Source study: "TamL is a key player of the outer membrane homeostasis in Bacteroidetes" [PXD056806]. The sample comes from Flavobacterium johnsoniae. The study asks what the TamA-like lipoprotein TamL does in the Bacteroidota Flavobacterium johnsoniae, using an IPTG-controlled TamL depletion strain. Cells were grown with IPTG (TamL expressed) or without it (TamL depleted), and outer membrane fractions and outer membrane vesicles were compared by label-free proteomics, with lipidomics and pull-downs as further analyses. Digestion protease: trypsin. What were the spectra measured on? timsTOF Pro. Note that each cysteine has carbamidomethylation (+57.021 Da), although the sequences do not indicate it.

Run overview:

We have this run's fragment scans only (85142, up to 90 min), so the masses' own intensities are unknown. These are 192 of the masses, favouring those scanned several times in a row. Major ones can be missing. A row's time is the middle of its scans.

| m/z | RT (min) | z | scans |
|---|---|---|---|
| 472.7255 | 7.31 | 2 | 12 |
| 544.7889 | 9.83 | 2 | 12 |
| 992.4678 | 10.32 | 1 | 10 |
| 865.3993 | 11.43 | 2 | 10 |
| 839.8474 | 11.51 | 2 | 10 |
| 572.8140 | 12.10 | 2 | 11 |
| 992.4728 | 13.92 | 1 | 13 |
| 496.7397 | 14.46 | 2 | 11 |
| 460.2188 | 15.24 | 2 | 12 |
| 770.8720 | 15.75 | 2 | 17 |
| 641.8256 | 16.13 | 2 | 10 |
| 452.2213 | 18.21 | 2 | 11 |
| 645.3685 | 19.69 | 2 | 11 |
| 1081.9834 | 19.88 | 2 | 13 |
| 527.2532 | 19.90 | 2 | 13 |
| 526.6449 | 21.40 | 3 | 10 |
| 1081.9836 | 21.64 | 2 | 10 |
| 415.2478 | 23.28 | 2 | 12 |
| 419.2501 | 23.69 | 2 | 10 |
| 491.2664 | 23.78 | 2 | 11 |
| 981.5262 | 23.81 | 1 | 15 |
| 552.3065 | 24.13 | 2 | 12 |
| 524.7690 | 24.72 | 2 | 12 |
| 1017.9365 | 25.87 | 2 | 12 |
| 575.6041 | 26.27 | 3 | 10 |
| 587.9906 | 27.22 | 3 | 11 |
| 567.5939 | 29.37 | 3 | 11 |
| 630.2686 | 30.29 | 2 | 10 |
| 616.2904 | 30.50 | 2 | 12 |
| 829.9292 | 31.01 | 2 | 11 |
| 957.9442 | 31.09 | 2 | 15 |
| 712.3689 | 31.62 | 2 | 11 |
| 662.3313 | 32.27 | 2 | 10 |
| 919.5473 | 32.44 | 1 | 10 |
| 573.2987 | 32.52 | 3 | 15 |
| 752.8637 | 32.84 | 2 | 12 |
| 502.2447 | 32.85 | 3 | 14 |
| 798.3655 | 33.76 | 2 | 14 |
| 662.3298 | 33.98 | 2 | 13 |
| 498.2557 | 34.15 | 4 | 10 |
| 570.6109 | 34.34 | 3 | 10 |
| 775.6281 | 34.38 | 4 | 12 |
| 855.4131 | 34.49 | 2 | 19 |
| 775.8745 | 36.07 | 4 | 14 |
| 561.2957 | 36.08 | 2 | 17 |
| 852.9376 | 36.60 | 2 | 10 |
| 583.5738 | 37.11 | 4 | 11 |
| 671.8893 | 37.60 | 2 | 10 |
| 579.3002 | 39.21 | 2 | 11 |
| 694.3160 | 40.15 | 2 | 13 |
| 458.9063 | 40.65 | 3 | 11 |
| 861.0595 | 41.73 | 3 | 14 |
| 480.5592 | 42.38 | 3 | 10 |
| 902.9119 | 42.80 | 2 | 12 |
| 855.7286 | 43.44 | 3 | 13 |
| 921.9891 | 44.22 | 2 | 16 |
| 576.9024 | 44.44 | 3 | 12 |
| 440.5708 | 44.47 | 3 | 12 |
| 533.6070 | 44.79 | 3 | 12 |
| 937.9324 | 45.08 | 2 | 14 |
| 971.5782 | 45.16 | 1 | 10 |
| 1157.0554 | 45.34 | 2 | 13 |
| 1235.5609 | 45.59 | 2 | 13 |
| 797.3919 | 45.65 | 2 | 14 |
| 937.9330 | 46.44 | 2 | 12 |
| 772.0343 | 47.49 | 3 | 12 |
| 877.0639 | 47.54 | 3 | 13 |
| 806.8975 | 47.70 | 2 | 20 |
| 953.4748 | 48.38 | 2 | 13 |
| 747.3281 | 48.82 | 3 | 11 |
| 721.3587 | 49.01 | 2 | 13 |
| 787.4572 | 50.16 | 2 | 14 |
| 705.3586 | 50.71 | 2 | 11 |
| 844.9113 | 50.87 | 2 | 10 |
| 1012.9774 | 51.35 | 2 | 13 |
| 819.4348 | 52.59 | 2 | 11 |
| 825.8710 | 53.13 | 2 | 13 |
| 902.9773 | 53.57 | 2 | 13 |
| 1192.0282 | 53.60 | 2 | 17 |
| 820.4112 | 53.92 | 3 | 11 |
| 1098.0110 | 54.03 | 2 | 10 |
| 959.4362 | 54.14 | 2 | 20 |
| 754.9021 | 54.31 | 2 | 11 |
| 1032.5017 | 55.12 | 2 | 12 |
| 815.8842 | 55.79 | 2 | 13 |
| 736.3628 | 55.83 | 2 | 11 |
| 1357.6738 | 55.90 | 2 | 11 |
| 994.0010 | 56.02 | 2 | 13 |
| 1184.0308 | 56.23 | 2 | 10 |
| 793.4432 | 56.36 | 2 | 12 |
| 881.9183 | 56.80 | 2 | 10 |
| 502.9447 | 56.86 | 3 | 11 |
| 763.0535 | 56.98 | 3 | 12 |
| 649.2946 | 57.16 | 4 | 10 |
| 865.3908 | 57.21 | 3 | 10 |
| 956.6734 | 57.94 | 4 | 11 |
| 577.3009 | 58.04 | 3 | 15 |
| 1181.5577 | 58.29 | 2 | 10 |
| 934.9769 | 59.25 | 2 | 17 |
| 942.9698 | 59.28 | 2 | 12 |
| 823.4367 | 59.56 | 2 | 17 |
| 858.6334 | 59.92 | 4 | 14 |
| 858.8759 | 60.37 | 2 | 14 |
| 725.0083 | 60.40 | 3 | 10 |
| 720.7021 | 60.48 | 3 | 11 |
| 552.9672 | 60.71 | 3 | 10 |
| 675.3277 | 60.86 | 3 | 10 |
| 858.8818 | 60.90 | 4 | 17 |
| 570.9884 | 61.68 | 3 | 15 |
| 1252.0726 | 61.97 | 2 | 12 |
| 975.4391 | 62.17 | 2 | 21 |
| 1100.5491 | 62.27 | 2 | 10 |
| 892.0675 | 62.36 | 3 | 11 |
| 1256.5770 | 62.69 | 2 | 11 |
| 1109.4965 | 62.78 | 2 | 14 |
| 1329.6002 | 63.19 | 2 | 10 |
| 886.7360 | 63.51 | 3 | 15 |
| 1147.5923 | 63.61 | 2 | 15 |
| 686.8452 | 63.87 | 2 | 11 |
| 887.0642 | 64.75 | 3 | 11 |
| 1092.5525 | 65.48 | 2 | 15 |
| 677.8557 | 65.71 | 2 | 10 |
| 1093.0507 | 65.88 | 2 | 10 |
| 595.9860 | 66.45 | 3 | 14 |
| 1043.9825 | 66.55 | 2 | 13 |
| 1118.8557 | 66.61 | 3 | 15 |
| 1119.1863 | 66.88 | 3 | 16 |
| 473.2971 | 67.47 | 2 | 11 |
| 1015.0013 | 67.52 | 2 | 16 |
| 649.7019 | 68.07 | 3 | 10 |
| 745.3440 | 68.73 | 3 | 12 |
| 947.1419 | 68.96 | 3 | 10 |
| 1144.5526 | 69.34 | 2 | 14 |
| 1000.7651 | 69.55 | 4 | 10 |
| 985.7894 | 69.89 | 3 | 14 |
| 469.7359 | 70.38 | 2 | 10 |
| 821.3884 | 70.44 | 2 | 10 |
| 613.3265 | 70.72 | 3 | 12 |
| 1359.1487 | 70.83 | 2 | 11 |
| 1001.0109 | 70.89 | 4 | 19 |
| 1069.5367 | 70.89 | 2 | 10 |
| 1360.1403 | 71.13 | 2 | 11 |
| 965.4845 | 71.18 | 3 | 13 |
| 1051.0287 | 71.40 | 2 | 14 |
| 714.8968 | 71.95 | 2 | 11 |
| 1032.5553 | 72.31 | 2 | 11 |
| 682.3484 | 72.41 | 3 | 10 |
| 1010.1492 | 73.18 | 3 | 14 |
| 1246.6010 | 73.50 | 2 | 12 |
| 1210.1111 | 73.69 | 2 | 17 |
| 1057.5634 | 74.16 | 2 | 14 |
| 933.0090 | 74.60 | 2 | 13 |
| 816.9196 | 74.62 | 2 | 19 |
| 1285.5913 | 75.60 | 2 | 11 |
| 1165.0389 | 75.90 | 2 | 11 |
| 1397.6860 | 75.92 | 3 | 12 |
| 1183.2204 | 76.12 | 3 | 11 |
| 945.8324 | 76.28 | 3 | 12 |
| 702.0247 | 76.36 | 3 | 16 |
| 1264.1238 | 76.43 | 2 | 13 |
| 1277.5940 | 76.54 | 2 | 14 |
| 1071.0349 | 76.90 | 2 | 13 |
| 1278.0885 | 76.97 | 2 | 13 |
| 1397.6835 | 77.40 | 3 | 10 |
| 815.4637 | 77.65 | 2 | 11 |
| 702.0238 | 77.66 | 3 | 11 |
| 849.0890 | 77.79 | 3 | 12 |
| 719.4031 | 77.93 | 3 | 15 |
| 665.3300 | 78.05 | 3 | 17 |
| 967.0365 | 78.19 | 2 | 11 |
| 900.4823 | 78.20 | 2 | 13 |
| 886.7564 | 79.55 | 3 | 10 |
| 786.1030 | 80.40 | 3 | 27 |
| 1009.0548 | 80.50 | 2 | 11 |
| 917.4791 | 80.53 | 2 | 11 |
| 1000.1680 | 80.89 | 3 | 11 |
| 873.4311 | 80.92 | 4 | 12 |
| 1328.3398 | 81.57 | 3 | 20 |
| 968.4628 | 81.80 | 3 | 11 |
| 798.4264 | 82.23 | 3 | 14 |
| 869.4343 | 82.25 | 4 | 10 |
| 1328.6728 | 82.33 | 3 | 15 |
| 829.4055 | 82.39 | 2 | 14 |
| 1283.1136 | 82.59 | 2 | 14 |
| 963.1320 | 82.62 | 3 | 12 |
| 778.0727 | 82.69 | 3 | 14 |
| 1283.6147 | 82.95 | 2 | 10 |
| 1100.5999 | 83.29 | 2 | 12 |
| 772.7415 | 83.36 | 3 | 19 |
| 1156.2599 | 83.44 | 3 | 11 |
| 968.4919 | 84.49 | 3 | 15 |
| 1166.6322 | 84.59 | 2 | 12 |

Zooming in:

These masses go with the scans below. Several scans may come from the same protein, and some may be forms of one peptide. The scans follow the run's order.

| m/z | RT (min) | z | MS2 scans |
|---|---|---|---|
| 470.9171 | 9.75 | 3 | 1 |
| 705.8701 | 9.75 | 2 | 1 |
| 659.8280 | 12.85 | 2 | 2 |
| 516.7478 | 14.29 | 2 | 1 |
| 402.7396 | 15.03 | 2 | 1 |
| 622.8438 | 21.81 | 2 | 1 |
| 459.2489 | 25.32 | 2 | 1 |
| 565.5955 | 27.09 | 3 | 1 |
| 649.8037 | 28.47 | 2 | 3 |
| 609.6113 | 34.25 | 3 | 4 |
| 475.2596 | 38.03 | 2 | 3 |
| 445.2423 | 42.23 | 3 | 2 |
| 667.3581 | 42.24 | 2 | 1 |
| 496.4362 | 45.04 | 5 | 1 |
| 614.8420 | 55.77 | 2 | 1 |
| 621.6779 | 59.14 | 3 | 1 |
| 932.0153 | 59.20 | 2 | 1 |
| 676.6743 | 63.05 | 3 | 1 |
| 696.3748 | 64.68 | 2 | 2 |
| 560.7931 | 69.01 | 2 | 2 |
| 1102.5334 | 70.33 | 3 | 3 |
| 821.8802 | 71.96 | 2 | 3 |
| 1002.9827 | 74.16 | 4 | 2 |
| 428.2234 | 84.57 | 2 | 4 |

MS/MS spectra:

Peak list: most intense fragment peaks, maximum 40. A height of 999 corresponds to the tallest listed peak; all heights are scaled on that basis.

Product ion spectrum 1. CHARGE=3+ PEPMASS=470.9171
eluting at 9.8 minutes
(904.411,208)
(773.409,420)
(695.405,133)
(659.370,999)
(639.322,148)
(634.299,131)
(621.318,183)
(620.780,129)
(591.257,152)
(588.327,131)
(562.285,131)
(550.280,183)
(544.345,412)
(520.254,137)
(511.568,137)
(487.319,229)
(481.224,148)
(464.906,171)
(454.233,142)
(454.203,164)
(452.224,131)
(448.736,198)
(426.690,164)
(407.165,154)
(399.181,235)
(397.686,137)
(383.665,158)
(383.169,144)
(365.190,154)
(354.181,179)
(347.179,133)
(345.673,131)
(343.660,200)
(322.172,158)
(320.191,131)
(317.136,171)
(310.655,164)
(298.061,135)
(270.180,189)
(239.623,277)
Hits:
1. AHKETANDGAGVLK [probable, 90%]
Protein: Oxidoreductase domain protein (Fjoh_1166, A5FKS2)
Peak labels: 270.180 (int. GVL) | 454.203 (b9-17^2+) | 464.906 (precursor-18^3+) | 487.319 (y5) | 544.345 (y6) | 659.370 (y7) | 773.409 (y8)

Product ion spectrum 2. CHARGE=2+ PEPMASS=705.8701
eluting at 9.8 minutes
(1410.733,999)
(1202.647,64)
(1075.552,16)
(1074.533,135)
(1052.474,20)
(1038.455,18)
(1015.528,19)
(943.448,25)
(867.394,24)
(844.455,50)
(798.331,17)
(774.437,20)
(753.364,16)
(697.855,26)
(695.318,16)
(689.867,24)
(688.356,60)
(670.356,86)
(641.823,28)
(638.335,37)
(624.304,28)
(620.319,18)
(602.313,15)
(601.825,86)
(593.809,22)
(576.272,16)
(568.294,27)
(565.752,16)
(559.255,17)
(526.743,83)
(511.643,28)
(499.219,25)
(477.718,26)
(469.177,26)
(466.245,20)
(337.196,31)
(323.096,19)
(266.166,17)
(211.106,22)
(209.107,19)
Hits:
1. AHKETANDGAGVLK [confident, 99%]
Protein: Oxidoreductase domain protein (Fjoh_1166, A5FKS2)
Peak labels: 209.107 (b2) | 337.196 (b3) | 466.245 (b4) | 526.743 (b11^2+) | 576.272 (b12^2+) | 601.825 (y12^2+) | 620.319 (b6-18) | 624.304 (b13-17^2+) | 638.335 (b6) | 670.356 (y13^2+) | 844.455 (y9) | 867.394 (b8) | 1052.474 (b11) | 1074.533 (y11) | 1202.647 (y12) | 1410.733 (precursor)

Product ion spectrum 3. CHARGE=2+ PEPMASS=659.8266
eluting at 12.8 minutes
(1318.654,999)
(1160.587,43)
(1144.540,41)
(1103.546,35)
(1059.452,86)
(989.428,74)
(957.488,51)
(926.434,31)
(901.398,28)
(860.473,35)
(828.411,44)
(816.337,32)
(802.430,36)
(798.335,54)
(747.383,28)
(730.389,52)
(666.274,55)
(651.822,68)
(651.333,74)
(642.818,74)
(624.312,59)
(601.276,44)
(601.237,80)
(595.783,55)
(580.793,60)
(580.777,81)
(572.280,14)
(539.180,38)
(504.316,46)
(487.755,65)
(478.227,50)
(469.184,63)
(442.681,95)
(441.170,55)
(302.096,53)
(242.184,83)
Hits:
1. ASGENLEDKDIK [confident, 99%]
Protein: Uncharacterized protein (SAMN05444388_102209, A0A1M5IQB6)
Peak labels: 242.184 (y2-18) | 441.170 (b5-18) | 487.755 (y8^2+) | 572.280 (y10-17^2+) | 580.793 (y10^2+) | 624.312 (y11^2+) | 747.383 (y6) | 798.335 (b8-18) | 816.337 (b8) | 860.473 (y7) | 926.434 (b9-18) | 957.488 (y8-17) | 1059.452 (b10) | 1103.546 (y9) | 1160.587 (y10) | 1318.654 (precursor)

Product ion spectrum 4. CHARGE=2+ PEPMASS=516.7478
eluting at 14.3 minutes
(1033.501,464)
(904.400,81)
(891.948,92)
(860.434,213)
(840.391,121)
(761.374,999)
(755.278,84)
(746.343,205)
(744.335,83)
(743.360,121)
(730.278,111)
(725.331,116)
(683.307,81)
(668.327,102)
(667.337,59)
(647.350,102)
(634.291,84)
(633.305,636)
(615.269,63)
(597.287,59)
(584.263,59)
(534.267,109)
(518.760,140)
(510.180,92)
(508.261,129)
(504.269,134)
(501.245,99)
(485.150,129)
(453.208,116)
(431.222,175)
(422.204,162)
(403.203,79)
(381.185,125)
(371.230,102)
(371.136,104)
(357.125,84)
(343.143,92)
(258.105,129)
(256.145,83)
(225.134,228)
Hits:
1. GDVQEDELK [confident, 99%]
Protein: Oxidoreductase domain protein (Fjoh_1166, A5FKS2)
Peak labels: 258.105 (int. QE) | 371.230 (y3-18) | 381.185 (y6^2+) | 422.204 (y7-17^2+) | 504.269 (y4) | 633.305 (y5) | 743.360 (y6-18) | 744.335 (y6-17) | 755.278 (b7-18) | 761.374 (y6) | 860.434 (y7)

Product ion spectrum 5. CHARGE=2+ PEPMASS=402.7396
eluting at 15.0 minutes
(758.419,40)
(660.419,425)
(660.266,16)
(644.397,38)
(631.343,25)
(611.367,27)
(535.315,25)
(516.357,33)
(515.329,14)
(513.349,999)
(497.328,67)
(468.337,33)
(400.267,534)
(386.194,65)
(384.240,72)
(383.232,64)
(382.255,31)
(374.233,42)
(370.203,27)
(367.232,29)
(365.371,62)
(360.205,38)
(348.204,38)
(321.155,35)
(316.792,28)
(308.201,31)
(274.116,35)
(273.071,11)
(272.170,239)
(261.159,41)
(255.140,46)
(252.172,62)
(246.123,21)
Hits:
1. GSFLKPR [confident, 99%]
Protein: Oxidoreductase domain protein (Fjoh_1166, A5FKS2)
Peak labels: 261.159 (int. FL) | 272.170 (y2) | 274.116 (b3-18) | 374.233 (y6^2+) | 382.255 (y3-18) | 400.267 (y3) | 513.349 (y4) | 660.419 (y5)

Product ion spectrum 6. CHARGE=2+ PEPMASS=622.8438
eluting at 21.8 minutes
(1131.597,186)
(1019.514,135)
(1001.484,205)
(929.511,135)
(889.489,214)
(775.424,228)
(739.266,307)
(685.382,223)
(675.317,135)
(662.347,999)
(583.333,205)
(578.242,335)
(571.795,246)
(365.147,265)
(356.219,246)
Hits:
1. IIENLEETKR [probable, 90%]
Protein: Aminodeoxychorismate synthase component I (BKM63_11750, A0A1J7CI18)
Peak labels: 356.219 (b3) | 662.347 (y5) | 775.424 (y6) | 889.489 (y7) | 1001.484 (y8-17) | 1131.597 (y9)

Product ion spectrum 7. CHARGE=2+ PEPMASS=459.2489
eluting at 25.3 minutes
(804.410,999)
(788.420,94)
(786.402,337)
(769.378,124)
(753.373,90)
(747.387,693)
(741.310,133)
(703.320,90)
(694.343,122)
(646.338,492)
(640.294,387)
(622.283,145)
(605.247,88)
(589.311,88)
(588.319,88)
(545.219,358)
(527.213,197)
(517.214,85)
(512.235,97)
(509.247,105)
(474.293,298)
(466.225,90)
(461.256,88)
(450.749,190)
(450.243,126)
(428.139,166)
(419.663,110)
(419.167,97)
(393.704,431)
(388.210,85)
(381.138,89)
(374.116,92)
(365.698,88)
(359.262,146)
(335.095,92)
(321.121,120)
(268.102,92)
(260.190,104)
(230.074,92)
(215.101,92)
Hits:
1. LGTGDDVIK [confident, 99%]
Protein: Transcriptional regulator, GntR family (SAMN05444388_11287, A0A1M6Z887)
Peak labels: 215.101 (int. DV) | 359.262 (y3) | 393.704 (y8-18^2+) | 450.243 (precursor-18^2+) | 474.293 (y4) | 589.311 (y5) | 640.294 (b7-18) | 646.338 (y6) | 747.387 (y7) | 753.373 (b8-18) | 786.402 (y8-18) | 804.410 (y8)

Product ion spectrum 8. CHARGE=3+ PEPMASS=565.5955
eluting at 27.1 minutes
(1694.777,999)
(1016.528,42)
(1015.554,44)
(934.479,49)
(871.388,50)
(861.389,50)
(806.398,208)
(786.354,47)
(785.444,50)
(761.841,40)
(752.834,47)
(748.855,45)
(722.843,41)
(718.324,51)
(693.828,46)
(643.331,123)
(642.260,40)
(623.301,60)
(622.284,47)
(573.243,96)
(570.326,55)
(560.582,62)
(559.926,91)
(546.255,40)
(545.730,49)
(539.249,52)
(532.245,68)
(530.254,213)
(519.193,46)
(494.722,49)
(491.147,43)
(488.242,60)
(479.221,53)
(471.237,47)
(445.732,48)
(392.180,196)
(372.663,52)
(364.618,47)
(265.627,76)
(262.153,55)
Hits:
1. HNGTYSTQYLHMSR [probable, 90%]
Protein: Peptidase subfamily M23B-like protein (Fjoh_0732, A5FM09)
Peak labels: 262.153 (y2) | 265.627 (y4^2+) | 530.254 (y4) | 559.926 (precursor-17^3+) | 573.243 (b5) | 642.260 (b6-18) | 643.331 (y5) | 693.828 (y11^2+) | 806.398 (y6) | 1694.777 (precursor)

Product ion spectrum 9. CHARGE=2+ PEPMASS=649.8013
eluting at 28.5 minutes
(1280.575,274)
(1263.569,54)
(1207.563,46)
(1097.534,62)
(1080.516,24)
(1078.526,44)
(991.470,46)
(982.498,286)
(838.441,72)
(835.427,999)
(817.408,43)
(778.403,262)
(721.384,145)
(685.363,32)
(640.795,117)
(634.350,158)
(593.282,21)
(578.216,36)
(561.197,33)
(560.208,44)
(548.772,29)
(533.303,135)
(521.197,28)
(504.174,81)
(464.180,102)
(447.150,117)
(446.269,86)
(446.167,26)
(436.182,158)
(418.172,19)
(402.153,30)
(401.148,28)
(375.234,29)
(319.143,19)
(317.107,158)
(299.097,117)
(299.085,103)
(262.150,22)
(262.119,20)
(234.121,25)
Hits: no reliable match

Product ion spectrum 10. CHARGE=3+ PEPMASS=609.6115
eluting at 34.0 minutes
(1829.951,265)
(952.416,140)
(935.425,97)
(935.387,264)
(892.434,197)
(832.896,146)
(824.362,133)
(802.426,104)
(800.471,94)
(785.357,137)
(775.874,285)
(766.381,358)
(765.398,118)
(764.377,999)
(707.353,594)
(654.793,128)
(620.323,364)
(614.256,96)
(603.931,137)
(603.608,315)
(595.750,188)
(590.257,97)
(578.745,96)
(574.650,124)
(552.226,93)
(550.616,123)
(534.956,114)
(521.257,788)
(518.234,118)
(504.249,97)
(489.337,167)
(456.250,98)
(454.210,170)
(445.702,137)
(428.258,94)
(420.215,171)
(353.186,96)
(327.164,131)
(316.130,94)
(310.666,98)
Hits:
1. YDSIHGDFQGSVTADSK [probable, 90%]
Protein: Glyceraldehyde-3-phosphate dehydrogenase (SAMN05444388_102659, A0A1M5JR67)
Peak labels: 310.666 (y6^2+) | 521.257 (y5) | 552.226 (b10-17^2+) | 603.608 (precursor-18^3+) | 603.931 (precursor-17^3+) | 620.323 (y6) | 707.353 (y7) | 764.377 (y8) | 892.434 (y9) | 935.387 (b8)

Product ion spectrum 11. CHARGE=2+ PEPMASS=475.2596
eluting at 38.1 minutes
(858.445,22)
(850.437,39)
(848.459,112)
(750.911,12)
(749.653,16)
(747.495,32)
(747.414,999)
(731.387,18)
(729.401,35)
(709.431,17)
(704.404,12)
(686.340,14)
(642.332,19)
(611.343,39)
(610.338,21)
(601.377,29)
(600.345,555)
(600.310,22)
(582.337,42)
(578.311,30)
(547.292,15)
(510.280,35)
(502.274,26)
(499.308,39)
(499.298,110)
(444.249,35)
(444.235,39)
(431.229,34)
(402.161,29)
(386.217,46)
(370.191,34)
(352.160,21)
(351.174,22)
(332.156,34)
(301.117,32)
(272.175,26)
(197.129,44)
Hits:
1. TTFTLNPR [confident, 99%]
Protein: Lipoprotein (SAMN05444388_105245, A0A1M5P7G3)
Peak labels: 272.175 (y2) | 332.156 (b3-18) | 386.217 (y3) | 499.298 (y4) | 582.337 (y5-18) | 600.345 (y5) | 729.401 (y6-18) | 747.414 (y6) | 848.459 (y7)

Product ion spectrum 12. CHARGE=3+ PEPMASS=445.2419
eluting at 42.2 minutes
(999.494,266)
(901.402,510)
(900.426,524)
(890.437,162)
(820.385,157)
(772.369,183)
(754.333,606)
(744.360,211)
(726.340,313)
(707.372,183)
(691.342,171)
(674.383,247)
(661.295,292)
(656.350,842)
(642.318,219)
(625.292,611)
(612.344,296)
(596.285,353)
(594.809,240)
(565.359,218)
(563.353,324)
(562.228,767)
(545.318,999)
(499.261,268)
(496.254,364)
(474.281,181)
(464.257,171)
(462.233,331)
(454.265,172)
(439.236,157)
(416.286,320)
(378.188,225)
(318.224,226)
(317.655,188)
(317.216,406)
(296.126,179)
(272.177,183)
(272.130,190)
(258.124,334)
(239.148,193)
Hits:
1. QIRDEEFVLGK [probable, 90%]
Protein: Transcriptional regulator, GntR family (SAMN05444388_11287, A0A1M6Z887)
Peak labels: 317.216 (y3) | 416.286 (y4) | 439.236 (precursor-18^3+) | 496.254 (b4-17) | 563.353 (y5) | 594.809 (y10-17^2+) | 625.292 (b5-17) | 642.318 (b5) | 674.383 (y6-18) | 754.333 (b6-17) | 900.426 (b7-18) | 901.402 (b7-17) | 999.494 (b8-18)

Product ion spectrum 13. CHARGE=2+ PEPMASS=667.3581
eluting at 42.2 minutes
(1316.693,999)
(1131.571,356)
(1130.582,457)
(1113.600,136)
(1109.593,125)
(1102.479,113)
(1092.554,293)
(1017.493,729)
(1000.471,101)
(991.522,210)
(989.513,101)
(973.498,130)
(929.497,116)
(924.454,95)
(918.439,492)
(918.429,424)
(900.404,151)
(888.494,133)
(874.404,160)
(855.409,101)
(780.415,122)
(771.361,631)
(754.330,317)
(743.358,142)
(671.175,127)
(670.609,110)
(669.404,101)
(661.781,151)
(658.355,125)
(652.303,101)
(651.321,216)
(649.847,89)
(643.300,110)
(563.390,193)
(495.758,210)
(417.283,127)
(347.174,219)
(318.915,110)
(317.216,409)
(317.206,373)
Hits:
1. QIRDEEFVLGK [confident, 99%]
Protein: Transcriptional regulator, GntR family (SAMN05444388_11287, A0A1M6Z887)
Peak labels: 317.216 (y3) | 658.355 (precursor-18^2+) | 754.330 (b6-17) | 771.361 (b6) | 900.404 (b7-18) | 918.429 (b7) | 918.439 (y8-18) | 1000.471 (b8-17) | 1017.493 (b8) | 1092.554 (y9) | 1130.582 (b9)

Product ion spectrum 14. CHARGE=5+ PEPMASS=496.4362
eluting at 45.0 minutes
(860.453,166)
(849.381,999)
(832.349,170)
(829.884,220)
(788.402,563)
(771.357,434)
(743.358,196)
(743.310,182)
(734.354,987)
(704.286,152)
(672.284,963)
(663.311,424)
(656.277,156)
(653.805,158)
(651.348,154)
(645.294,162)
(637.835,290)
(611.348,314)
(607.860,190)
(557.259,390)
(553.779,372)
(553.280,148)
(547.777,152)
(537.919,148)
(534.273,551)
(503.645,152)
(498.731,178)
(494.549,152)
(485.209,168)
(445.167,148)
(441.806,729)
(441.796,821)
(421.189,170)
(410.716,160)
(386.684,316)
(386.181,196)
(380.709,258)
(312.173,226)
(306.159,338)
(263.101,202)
Hits:
1. GHLETIHAYTNDQNLVDNMHR [probable, 90%]
Protein: Glyceraldehyde-3-phosphate dehydrogenase (SAMN05444388_102659, A0A1M5JR67)
Peak labels: 312.173 (y2) | 386.181 (y6^2+) | 553.280 (b10-18^2+) | 557.259 (y4) | 651.348 (b6) | 672.284 (y5) | 771.357 (y6) | 788.402 (b7)

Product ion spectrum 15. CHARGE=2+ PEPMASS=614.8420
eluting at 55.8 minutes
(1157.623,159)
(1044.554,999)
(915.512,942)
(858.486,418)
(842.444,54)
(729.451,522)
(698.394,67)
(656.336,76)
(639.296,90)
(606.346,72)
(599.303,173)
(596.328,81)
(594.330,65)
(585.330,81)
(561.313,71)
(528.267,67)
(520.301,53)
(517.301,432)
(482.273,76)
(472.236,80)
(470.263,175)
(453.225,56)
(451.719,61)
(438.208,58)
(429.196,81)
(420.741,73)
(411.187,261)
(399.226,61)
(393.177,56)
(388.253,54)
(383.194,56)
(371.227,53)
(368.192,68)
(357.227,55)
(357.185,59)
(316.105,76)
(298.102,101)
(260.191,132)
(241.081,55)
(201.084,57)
Hits:
1. ALEGELVEQIK [confident, 99%]
Protein: Glyceraldehyde-3-phosphate dehydrogenase (SAMN05444388_102659, A0A1M5JR67)
Peak labels: 371.227 (y3-17) | 388.253 (y3) | 399.226 (int. GELV) | 420.741 (y7-18^2+) | 429.196 (int. LEGE) | 517.301 (y4) | 729.451 (y6) | 858.486 (y7) | 915.512 (y8) | 1044.554 (y9) | 1157.623 (y10)

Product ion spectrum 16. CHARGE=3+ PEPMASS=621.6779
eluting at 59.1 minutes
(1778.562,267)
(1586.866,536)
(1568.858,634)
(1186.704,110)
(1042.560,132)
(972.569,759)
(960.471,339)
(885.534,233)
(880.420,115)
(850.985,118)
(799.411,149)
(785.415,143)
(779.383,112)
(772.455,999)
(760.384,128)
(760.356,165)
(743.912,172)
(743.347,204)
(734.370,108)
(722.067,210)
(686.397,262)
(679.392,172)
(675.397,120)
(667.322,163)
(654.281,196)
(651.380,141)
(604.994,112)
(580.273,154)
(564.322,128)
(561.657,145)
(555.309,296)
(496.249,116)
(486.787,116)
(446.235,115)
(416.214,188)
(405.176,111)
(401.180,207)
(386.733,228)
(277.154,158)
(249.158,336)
Hits:
1. YLTNANTISIPLKTDAK [probable, 90%]
Protein: Lipoprotein (SAMN05444388_105245, A0A1M5P7G3)
Peak labels: 249.158 (a2) | 277.154 (b2) | 386.733 (y7^2+) | 401.180 (int. TNAN) | 416.214 (y4-18) | 486.787 (y9^2+) | 555.309 (int. PLKTD) | 675.397 (y6) | 686.397 (y13^2+) | 760.356 (b7-18) | 772.455 (y7) | 785.415 (y15-17^2+) | 885.534 (y8) | 960.471 (b9-18) | 972.569 (y9) | 1186.704 (y11) | 1568.858 (y15-18) | 1586.866 (y15)

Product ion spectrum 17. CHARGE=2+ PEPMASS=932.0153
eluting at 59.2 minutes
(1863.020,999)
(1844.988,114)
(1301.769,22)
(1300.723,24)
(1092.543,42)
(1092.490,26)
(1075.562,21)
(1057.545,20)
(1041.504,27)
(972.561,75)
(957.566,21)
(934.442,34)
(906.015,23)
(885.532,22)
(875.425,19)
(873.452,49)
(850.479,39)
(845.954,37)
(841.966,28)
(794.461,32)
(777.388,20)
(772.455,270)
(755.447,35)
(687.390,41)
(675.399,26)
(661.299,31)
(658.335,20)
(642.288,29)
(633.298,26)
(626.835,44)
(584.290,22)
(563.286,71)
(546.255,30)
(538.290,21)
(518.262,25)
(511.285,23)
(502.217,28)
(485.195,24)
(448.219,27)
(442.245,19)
Same neutral mass as scan 16, in a different charge state and at about the same time. The peaks in common include that scan's y6, y7, y8 and y9.
Hits:
1. YLTNANTISIPLKTDAK [probable, 90%]
Protein: Lipoprotein (SAMN05444388_105245, A0A1M5P7G3)
Peak labels: 546.255 (b5-17) | 563.286 (b5) | 675.399 (y6) | 772.455 (y7) | 841.966 (y16-17^2+) | 850.479 (y16^2+) | 873.452 (b8-18) | 885.532 (y8) | 972.561 (y9) | 1300.723 (y12) | 1863.020 (precursor)

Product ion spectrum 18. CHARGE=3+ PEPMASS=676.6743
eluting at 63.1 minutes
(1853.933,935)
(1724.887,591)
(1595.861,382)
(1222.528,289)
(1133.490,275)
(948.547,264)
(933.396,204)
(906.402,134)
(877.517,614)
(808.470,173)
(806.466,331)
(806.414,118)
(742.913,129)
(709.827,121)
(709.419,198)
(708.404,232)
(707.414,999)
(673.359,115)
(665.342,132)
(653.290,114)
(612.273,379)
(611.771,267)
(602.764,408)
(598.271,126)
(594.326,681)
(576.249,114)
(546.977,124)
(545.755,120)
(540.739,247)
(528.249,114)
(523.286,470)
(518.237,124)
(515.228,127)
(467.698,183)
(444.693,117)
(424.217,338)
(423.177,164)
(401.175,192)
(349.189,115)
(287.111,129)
Hits:
1. SSEENTREFAAVLAVNYK [confident, 99%]
Protein: Electron transport protein SCO1/SenC (Fjoh_2416, A5FH72)
Peak labels: 424.217 (y3) | 523.286 (y4) | 540.739 (b9^2+) | 576.249 (b10^2+) | 594.326 (y5) | 602.764 (b11-18^2+) | 611.771 (b11^2+) | 612.273 (b11^2+ iso1) | 707.414 (y6) | 806.466 (y7) | 877.517 (y8) | 933.396 (b8) | 948.547 (y9) | 1133.490 (b10-18) | 1222.528 (b11) | 1595.861 (y14) | 1724.887 (y15) | 1853.933 (y16)

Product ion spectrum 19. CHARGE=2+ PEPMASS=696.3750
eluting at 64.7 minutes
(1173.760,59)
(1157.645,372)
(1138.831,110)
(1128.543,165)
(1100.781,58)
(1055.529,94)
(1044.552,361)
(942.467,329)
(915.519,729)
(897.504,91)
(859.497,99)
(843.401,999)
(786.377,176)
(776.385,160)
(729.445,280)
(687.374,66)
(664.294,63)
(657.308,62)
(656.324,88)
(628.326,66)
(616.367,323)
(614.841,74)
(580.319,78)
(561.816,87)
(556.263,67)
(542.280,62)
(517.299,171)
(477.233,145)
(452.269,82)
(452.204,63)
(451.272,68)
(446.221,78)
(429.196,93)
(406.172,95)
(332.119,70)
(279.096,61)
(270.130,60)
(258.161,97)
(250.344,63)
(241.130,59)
Compared with scan 15, this peptide measures about 163.07 Da heavier. The peaks in common include scan 15's y4, y6, y8, y9 and y10.
Hits:
1. YALEGELVEQIK [confident, 99%]
Protein: Glyceraldehyde-3-phosphate dehydrogenase (SAMN05444388_102659, A0A1M5JR67)
Peak labels: 429.196 (int. LEGE) | 477.233 (b4) | 517.299 (y4) | 614.841 (y11^2+) | 616.367 (y5) | 687.374 (precursor-18^2+) | 729.445 (y6) | 776.385 (b7) | 897.504 (y8-18) | 915.519 (y8) | 1044.552 (y9) | 1157.645 (y10)
Probably mixed in: TYWVGGYDYIR/2 at m/z 696.83, with 786.377 (y6) | 843.401 (y7) | 942.467 (y8) | 1128.543 (y9)

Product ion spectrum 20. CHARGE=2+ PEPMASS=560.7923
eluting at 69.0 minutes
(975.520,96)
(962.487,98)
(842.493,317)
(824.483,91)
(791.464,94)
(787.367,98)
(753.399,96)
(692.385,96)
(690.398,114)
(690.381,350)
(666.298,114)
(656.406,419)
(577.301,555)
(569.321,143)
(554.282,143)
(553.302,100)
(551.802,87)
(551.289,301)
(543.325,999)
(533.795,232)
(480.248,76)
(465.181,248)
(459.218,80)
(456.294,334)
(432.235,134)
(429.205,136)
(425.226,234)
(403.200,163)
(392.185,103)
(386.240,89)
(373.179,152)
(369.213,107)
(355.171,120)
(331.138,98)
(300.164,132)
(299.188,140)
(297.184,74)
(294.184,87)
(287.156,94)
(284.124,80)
Hits:
1. DYWLSPIAR [confident, 99%]
Protein: SusC-like TonB-dependent receptor (Fjoh_4095, A5FCH0)
Peak labels: 369.213 (int. SPIA) | 456.294 (y4) | 465.181 (b3) | 543.325 (y5) | 656.406 (y6) | 824.483 (y7-18) | 842.493 (y7)
Probably mixed in: GSWVIPADFK/2 at m/z 560.29, with 294.184 (y2) | 331.138 (b3) | 480.248 (y4) | 577.301 (y5) | 690.381 (y6)

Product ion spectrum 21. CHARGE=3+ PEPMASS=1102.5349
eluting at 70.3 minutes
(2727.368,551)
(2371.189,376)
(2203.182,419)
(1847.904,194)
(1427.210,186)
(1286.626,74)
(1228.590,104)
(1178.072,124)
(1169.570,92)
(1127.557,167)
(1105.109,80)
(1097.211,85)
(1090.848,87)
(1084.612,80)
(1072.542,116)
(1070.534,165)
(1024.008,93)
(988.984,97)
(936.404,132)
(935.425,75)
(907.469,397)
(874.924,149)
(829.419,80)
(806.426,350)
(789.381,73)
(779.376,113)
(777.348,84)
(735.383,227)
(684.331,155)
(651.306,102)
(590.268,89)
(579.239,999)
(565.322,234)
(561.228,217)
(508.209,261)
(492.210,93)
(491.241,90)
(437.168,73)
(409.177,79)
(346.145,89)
Hits:
1. GTDYAAPTGTPISTTASGVVETTGYTAGNGNFVK [probable, 90%]
Protein: Peptidase subfamily M23B-like protein (Fjoh_0732, A5FM09)
Peak labels: 409.177 (a4) | 437.168 (b4) | 508.209 (b5) | 561.228 (b6-18) | 579.239 (b6) | 735.383 (y7) | 777.348 (b8) | 779.376 (y15^2+) | 789.381 (y8-17) | 806.426 (y8) | 907.469 (y9) | 935.425 (b10) | 1070.534 (y10) | 1127.557 (y11) | 1228.590 (y12) | 1847.904 (b20) | 2371.189 (y24) | 2727.368 (y28)

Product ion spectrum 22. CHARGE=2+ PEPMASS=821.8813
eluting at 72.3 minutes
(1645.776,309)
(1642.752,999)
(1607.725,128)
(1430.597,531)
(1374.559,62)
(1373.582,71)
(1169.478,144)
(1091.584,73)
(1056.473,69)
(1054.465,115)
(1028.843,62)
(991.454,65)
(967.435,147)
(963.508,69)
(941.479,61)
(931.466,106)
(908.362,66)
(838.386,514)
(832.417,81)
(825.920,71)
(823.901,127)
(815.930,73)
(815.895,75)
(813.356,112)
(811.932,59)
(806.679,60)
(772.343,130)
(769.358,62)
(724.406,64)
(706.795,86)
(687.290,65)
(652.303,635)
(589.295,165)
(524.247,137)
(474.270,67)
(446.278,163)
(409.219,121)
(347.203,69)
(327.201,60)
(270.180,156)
Hits: unidentified
Seems to contain ions of: VLGGFNSEWQDFSR/2 at m/z 821.38, with 270.180 (b3) | 327.201 (b4) | 409.219 (y3) | 474.270 (b5) | 524.247 (y4) | 652.303 (y5) | 838.386 (y6) | 1054.465 (y8)

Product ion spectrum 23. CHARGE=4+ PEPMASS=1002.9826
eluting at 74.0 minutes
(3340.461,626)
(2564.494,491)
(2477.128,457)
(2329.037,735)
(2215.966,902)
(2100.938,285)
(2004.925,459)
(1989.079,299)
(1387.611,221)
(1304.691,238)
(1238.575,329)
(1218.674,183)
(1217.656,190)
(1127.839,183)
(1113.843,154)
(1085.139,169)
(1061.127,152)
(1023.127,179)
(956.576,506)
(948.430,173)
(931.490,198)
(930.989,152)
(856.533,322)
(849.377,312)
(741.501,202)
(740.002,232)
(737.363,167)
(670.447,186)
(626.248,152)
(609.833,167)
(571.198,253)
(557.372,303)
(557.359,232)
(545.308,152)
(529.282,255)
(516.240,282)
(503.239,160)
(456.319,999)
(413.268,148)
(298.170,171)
Hits:
1. GVPNIVHGVNHNEYDPDENDIFSAASCTTNAITPVLK [probable, 90%]
Protein: Glyceraldehyde-3-phosphate dehydrogenase (SAMN05444388_102659, A0A1M5JR67)
Peak labels: 456.319 (y4) | 557.372 (y5) | 571.198 (int. PDEND) | 670.447 (y6) | 741.501 (y7) | 956.576 (y9) | 1113.843 (b31^3+) | 1217.656 (y11) | 1238.575 (b22^2+) | 1304.691 (y12) | 1387.611 (b26-18^2+) | 2100.938 (b19) | 2215.966 (b20) | 2329.037 (b21)

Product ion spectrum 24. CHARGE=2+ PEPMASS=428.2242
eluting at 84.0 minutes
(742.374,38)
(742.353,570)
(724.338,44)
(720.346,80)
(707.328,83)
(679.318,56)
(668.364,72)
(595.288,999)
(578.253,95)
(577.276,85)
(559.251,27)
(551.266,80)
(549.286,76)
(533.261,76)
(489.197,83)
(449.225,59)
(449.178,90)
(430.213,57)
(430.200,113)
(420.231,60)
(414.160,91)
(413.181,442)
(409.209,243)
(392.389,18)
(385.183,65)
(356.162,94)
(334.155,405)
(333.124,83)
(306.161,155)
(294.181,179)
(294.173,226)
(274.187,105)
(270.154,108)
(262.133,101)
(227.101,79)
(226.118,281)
Hits: none found

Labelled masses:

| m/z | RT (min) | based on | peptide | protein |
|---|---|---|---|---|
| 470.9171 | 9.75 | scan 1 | AHKETANDGAGVLK | Oxidoreductase domain protein (A5FKS2) |
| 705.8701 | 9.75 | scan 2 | AHKETANDGAGVLK | Oxidoreductase domain protein (A5FKS2) |
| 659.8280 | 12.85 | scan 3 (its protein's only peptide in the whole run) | ASGENLEDKDIK | Uncharacterized protein (A0A1M5IQB6) (rests on one peptide) |
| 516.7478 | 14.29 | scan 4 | GDVQEDELK | Oxidoreductase domain protein (A5FKS2) |
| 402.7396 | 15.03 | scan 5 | GSFLKPR | Oxidoreductase domain protein (A5FKS2) |
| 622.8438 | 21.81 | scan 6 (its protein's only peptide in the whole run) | IIENLEETKR | Aminodeoxychorismate synthase component I (A0A1J7CI18) (rests on one peptide) |
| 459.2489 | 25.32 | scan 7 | LGTGDDVIK | Transcriptional regulator, GntR family (A0A1M6Z887) |
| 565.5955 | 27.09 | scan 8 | HNGTYSTQYLHMSR | Peptidase subfamily M23B-like protein (A5FM09) |
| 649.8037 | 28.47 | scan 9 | unknown | - |
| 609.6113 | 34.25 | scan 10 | YDSIHGDFQGSVTADSK | Glyceraldehyde-3-phosphate dehydrogenase (A0A1M5JR67) |
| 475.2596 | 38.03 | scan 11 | TTFTLNPR | Lipoprotein (A0A1M5P7G3) |
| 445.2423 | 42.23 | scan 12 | QIRDEEFVLGK | Transcriptional regulator, GntR family (A0A1M6Z887) |
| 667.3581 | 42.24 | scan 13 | QIRDEEFVLGK | Transcriptional regulator, GntR family (A0A1M6Z887) |
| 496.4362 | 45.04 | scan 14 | GHLETIHAYTNDQNLVDNMHR | Glyceraldehyde-3-phosphate dehydrogenase (A0A1M5JR67) |
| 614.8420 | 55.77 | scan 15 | ALEGELVEQIK | Glyceraldehyde-3-phosphate dehydrogenase (A0A1M5JR67) |
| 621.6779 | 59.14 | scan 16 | YLTNANTISIPLKTDAK | Lipoprotein (A0A1M5P7G3) |
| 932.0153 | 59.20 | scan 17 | YLTNANTISIPLKTDAK | Lipoprotein (A0A1M5P7G3) |
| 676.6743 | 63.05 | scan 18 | SSEENTREFAAVLAVNYK | Electron transport protein SCO1/SenC (A5FH72) |
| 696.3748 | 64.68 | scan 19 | YALEGELVEQIK | Glyceraldehyde-3-phosphate dehydrogenase (A0A1M5JR67) |
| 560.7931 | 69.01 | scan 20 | DYWLSPIAR | SusC-like TonB-dependent receptor (A5FCH0) |
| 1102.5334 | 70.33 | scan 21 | GTDYAAPTGTPISTTASGVVETTGYTAGNGNFVK | Peptidase subfamily M23B-like protein (A5FM09) |
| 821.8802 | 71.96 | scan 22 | unknown | - |
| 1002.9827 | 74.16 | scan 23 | GVPNIVHGVNHNEYDPDENDIFSAASCTTNAITPVLK | Glyceraldehyde-3-phosphate dehydrogenase (A0A1M5JR67) |
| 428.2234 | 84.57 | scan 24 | unknown | - |

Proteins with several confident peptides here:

- Scans 1, 2, 4 and 5: 3 peptides of Oxidoreductase domain protein (Fjoh_1166, A5FKS2). These scans cover residues 161-174 and 244-259 of its 346 residues.
- Scans 7, 12 and 13: 2 peptides of Transcriptional regulator, GntR family (SAMN05444388_11287, A0A1M6Z887). These scans cover residues 183-191 and 280-290 of its 346 residues.
- Scans 8 and 21: 2 peptides of Peptidase subfamily M23B-like protein (Fjoh_0732, A5FM09). These scans cover residues 279-312 and 315-328 of its 406 residues.
- Scans 10, 14, 15, 19 and 23: 5 peptides of Glyceraldehyde-3-phosphate dehydrogenase (SAMN05444388_102659, A0A1M5JR67). These scans cover residues 183-199, 266-302, 313-333 and 404-415 of its 482 residues.
- Scans 11, 16 and 17: 2 peptides of Lipoprotein (SAMN05444388_105245, A0A1M5P7G3). These scans cover residues 78-94 and 133-140 of its 182 residues.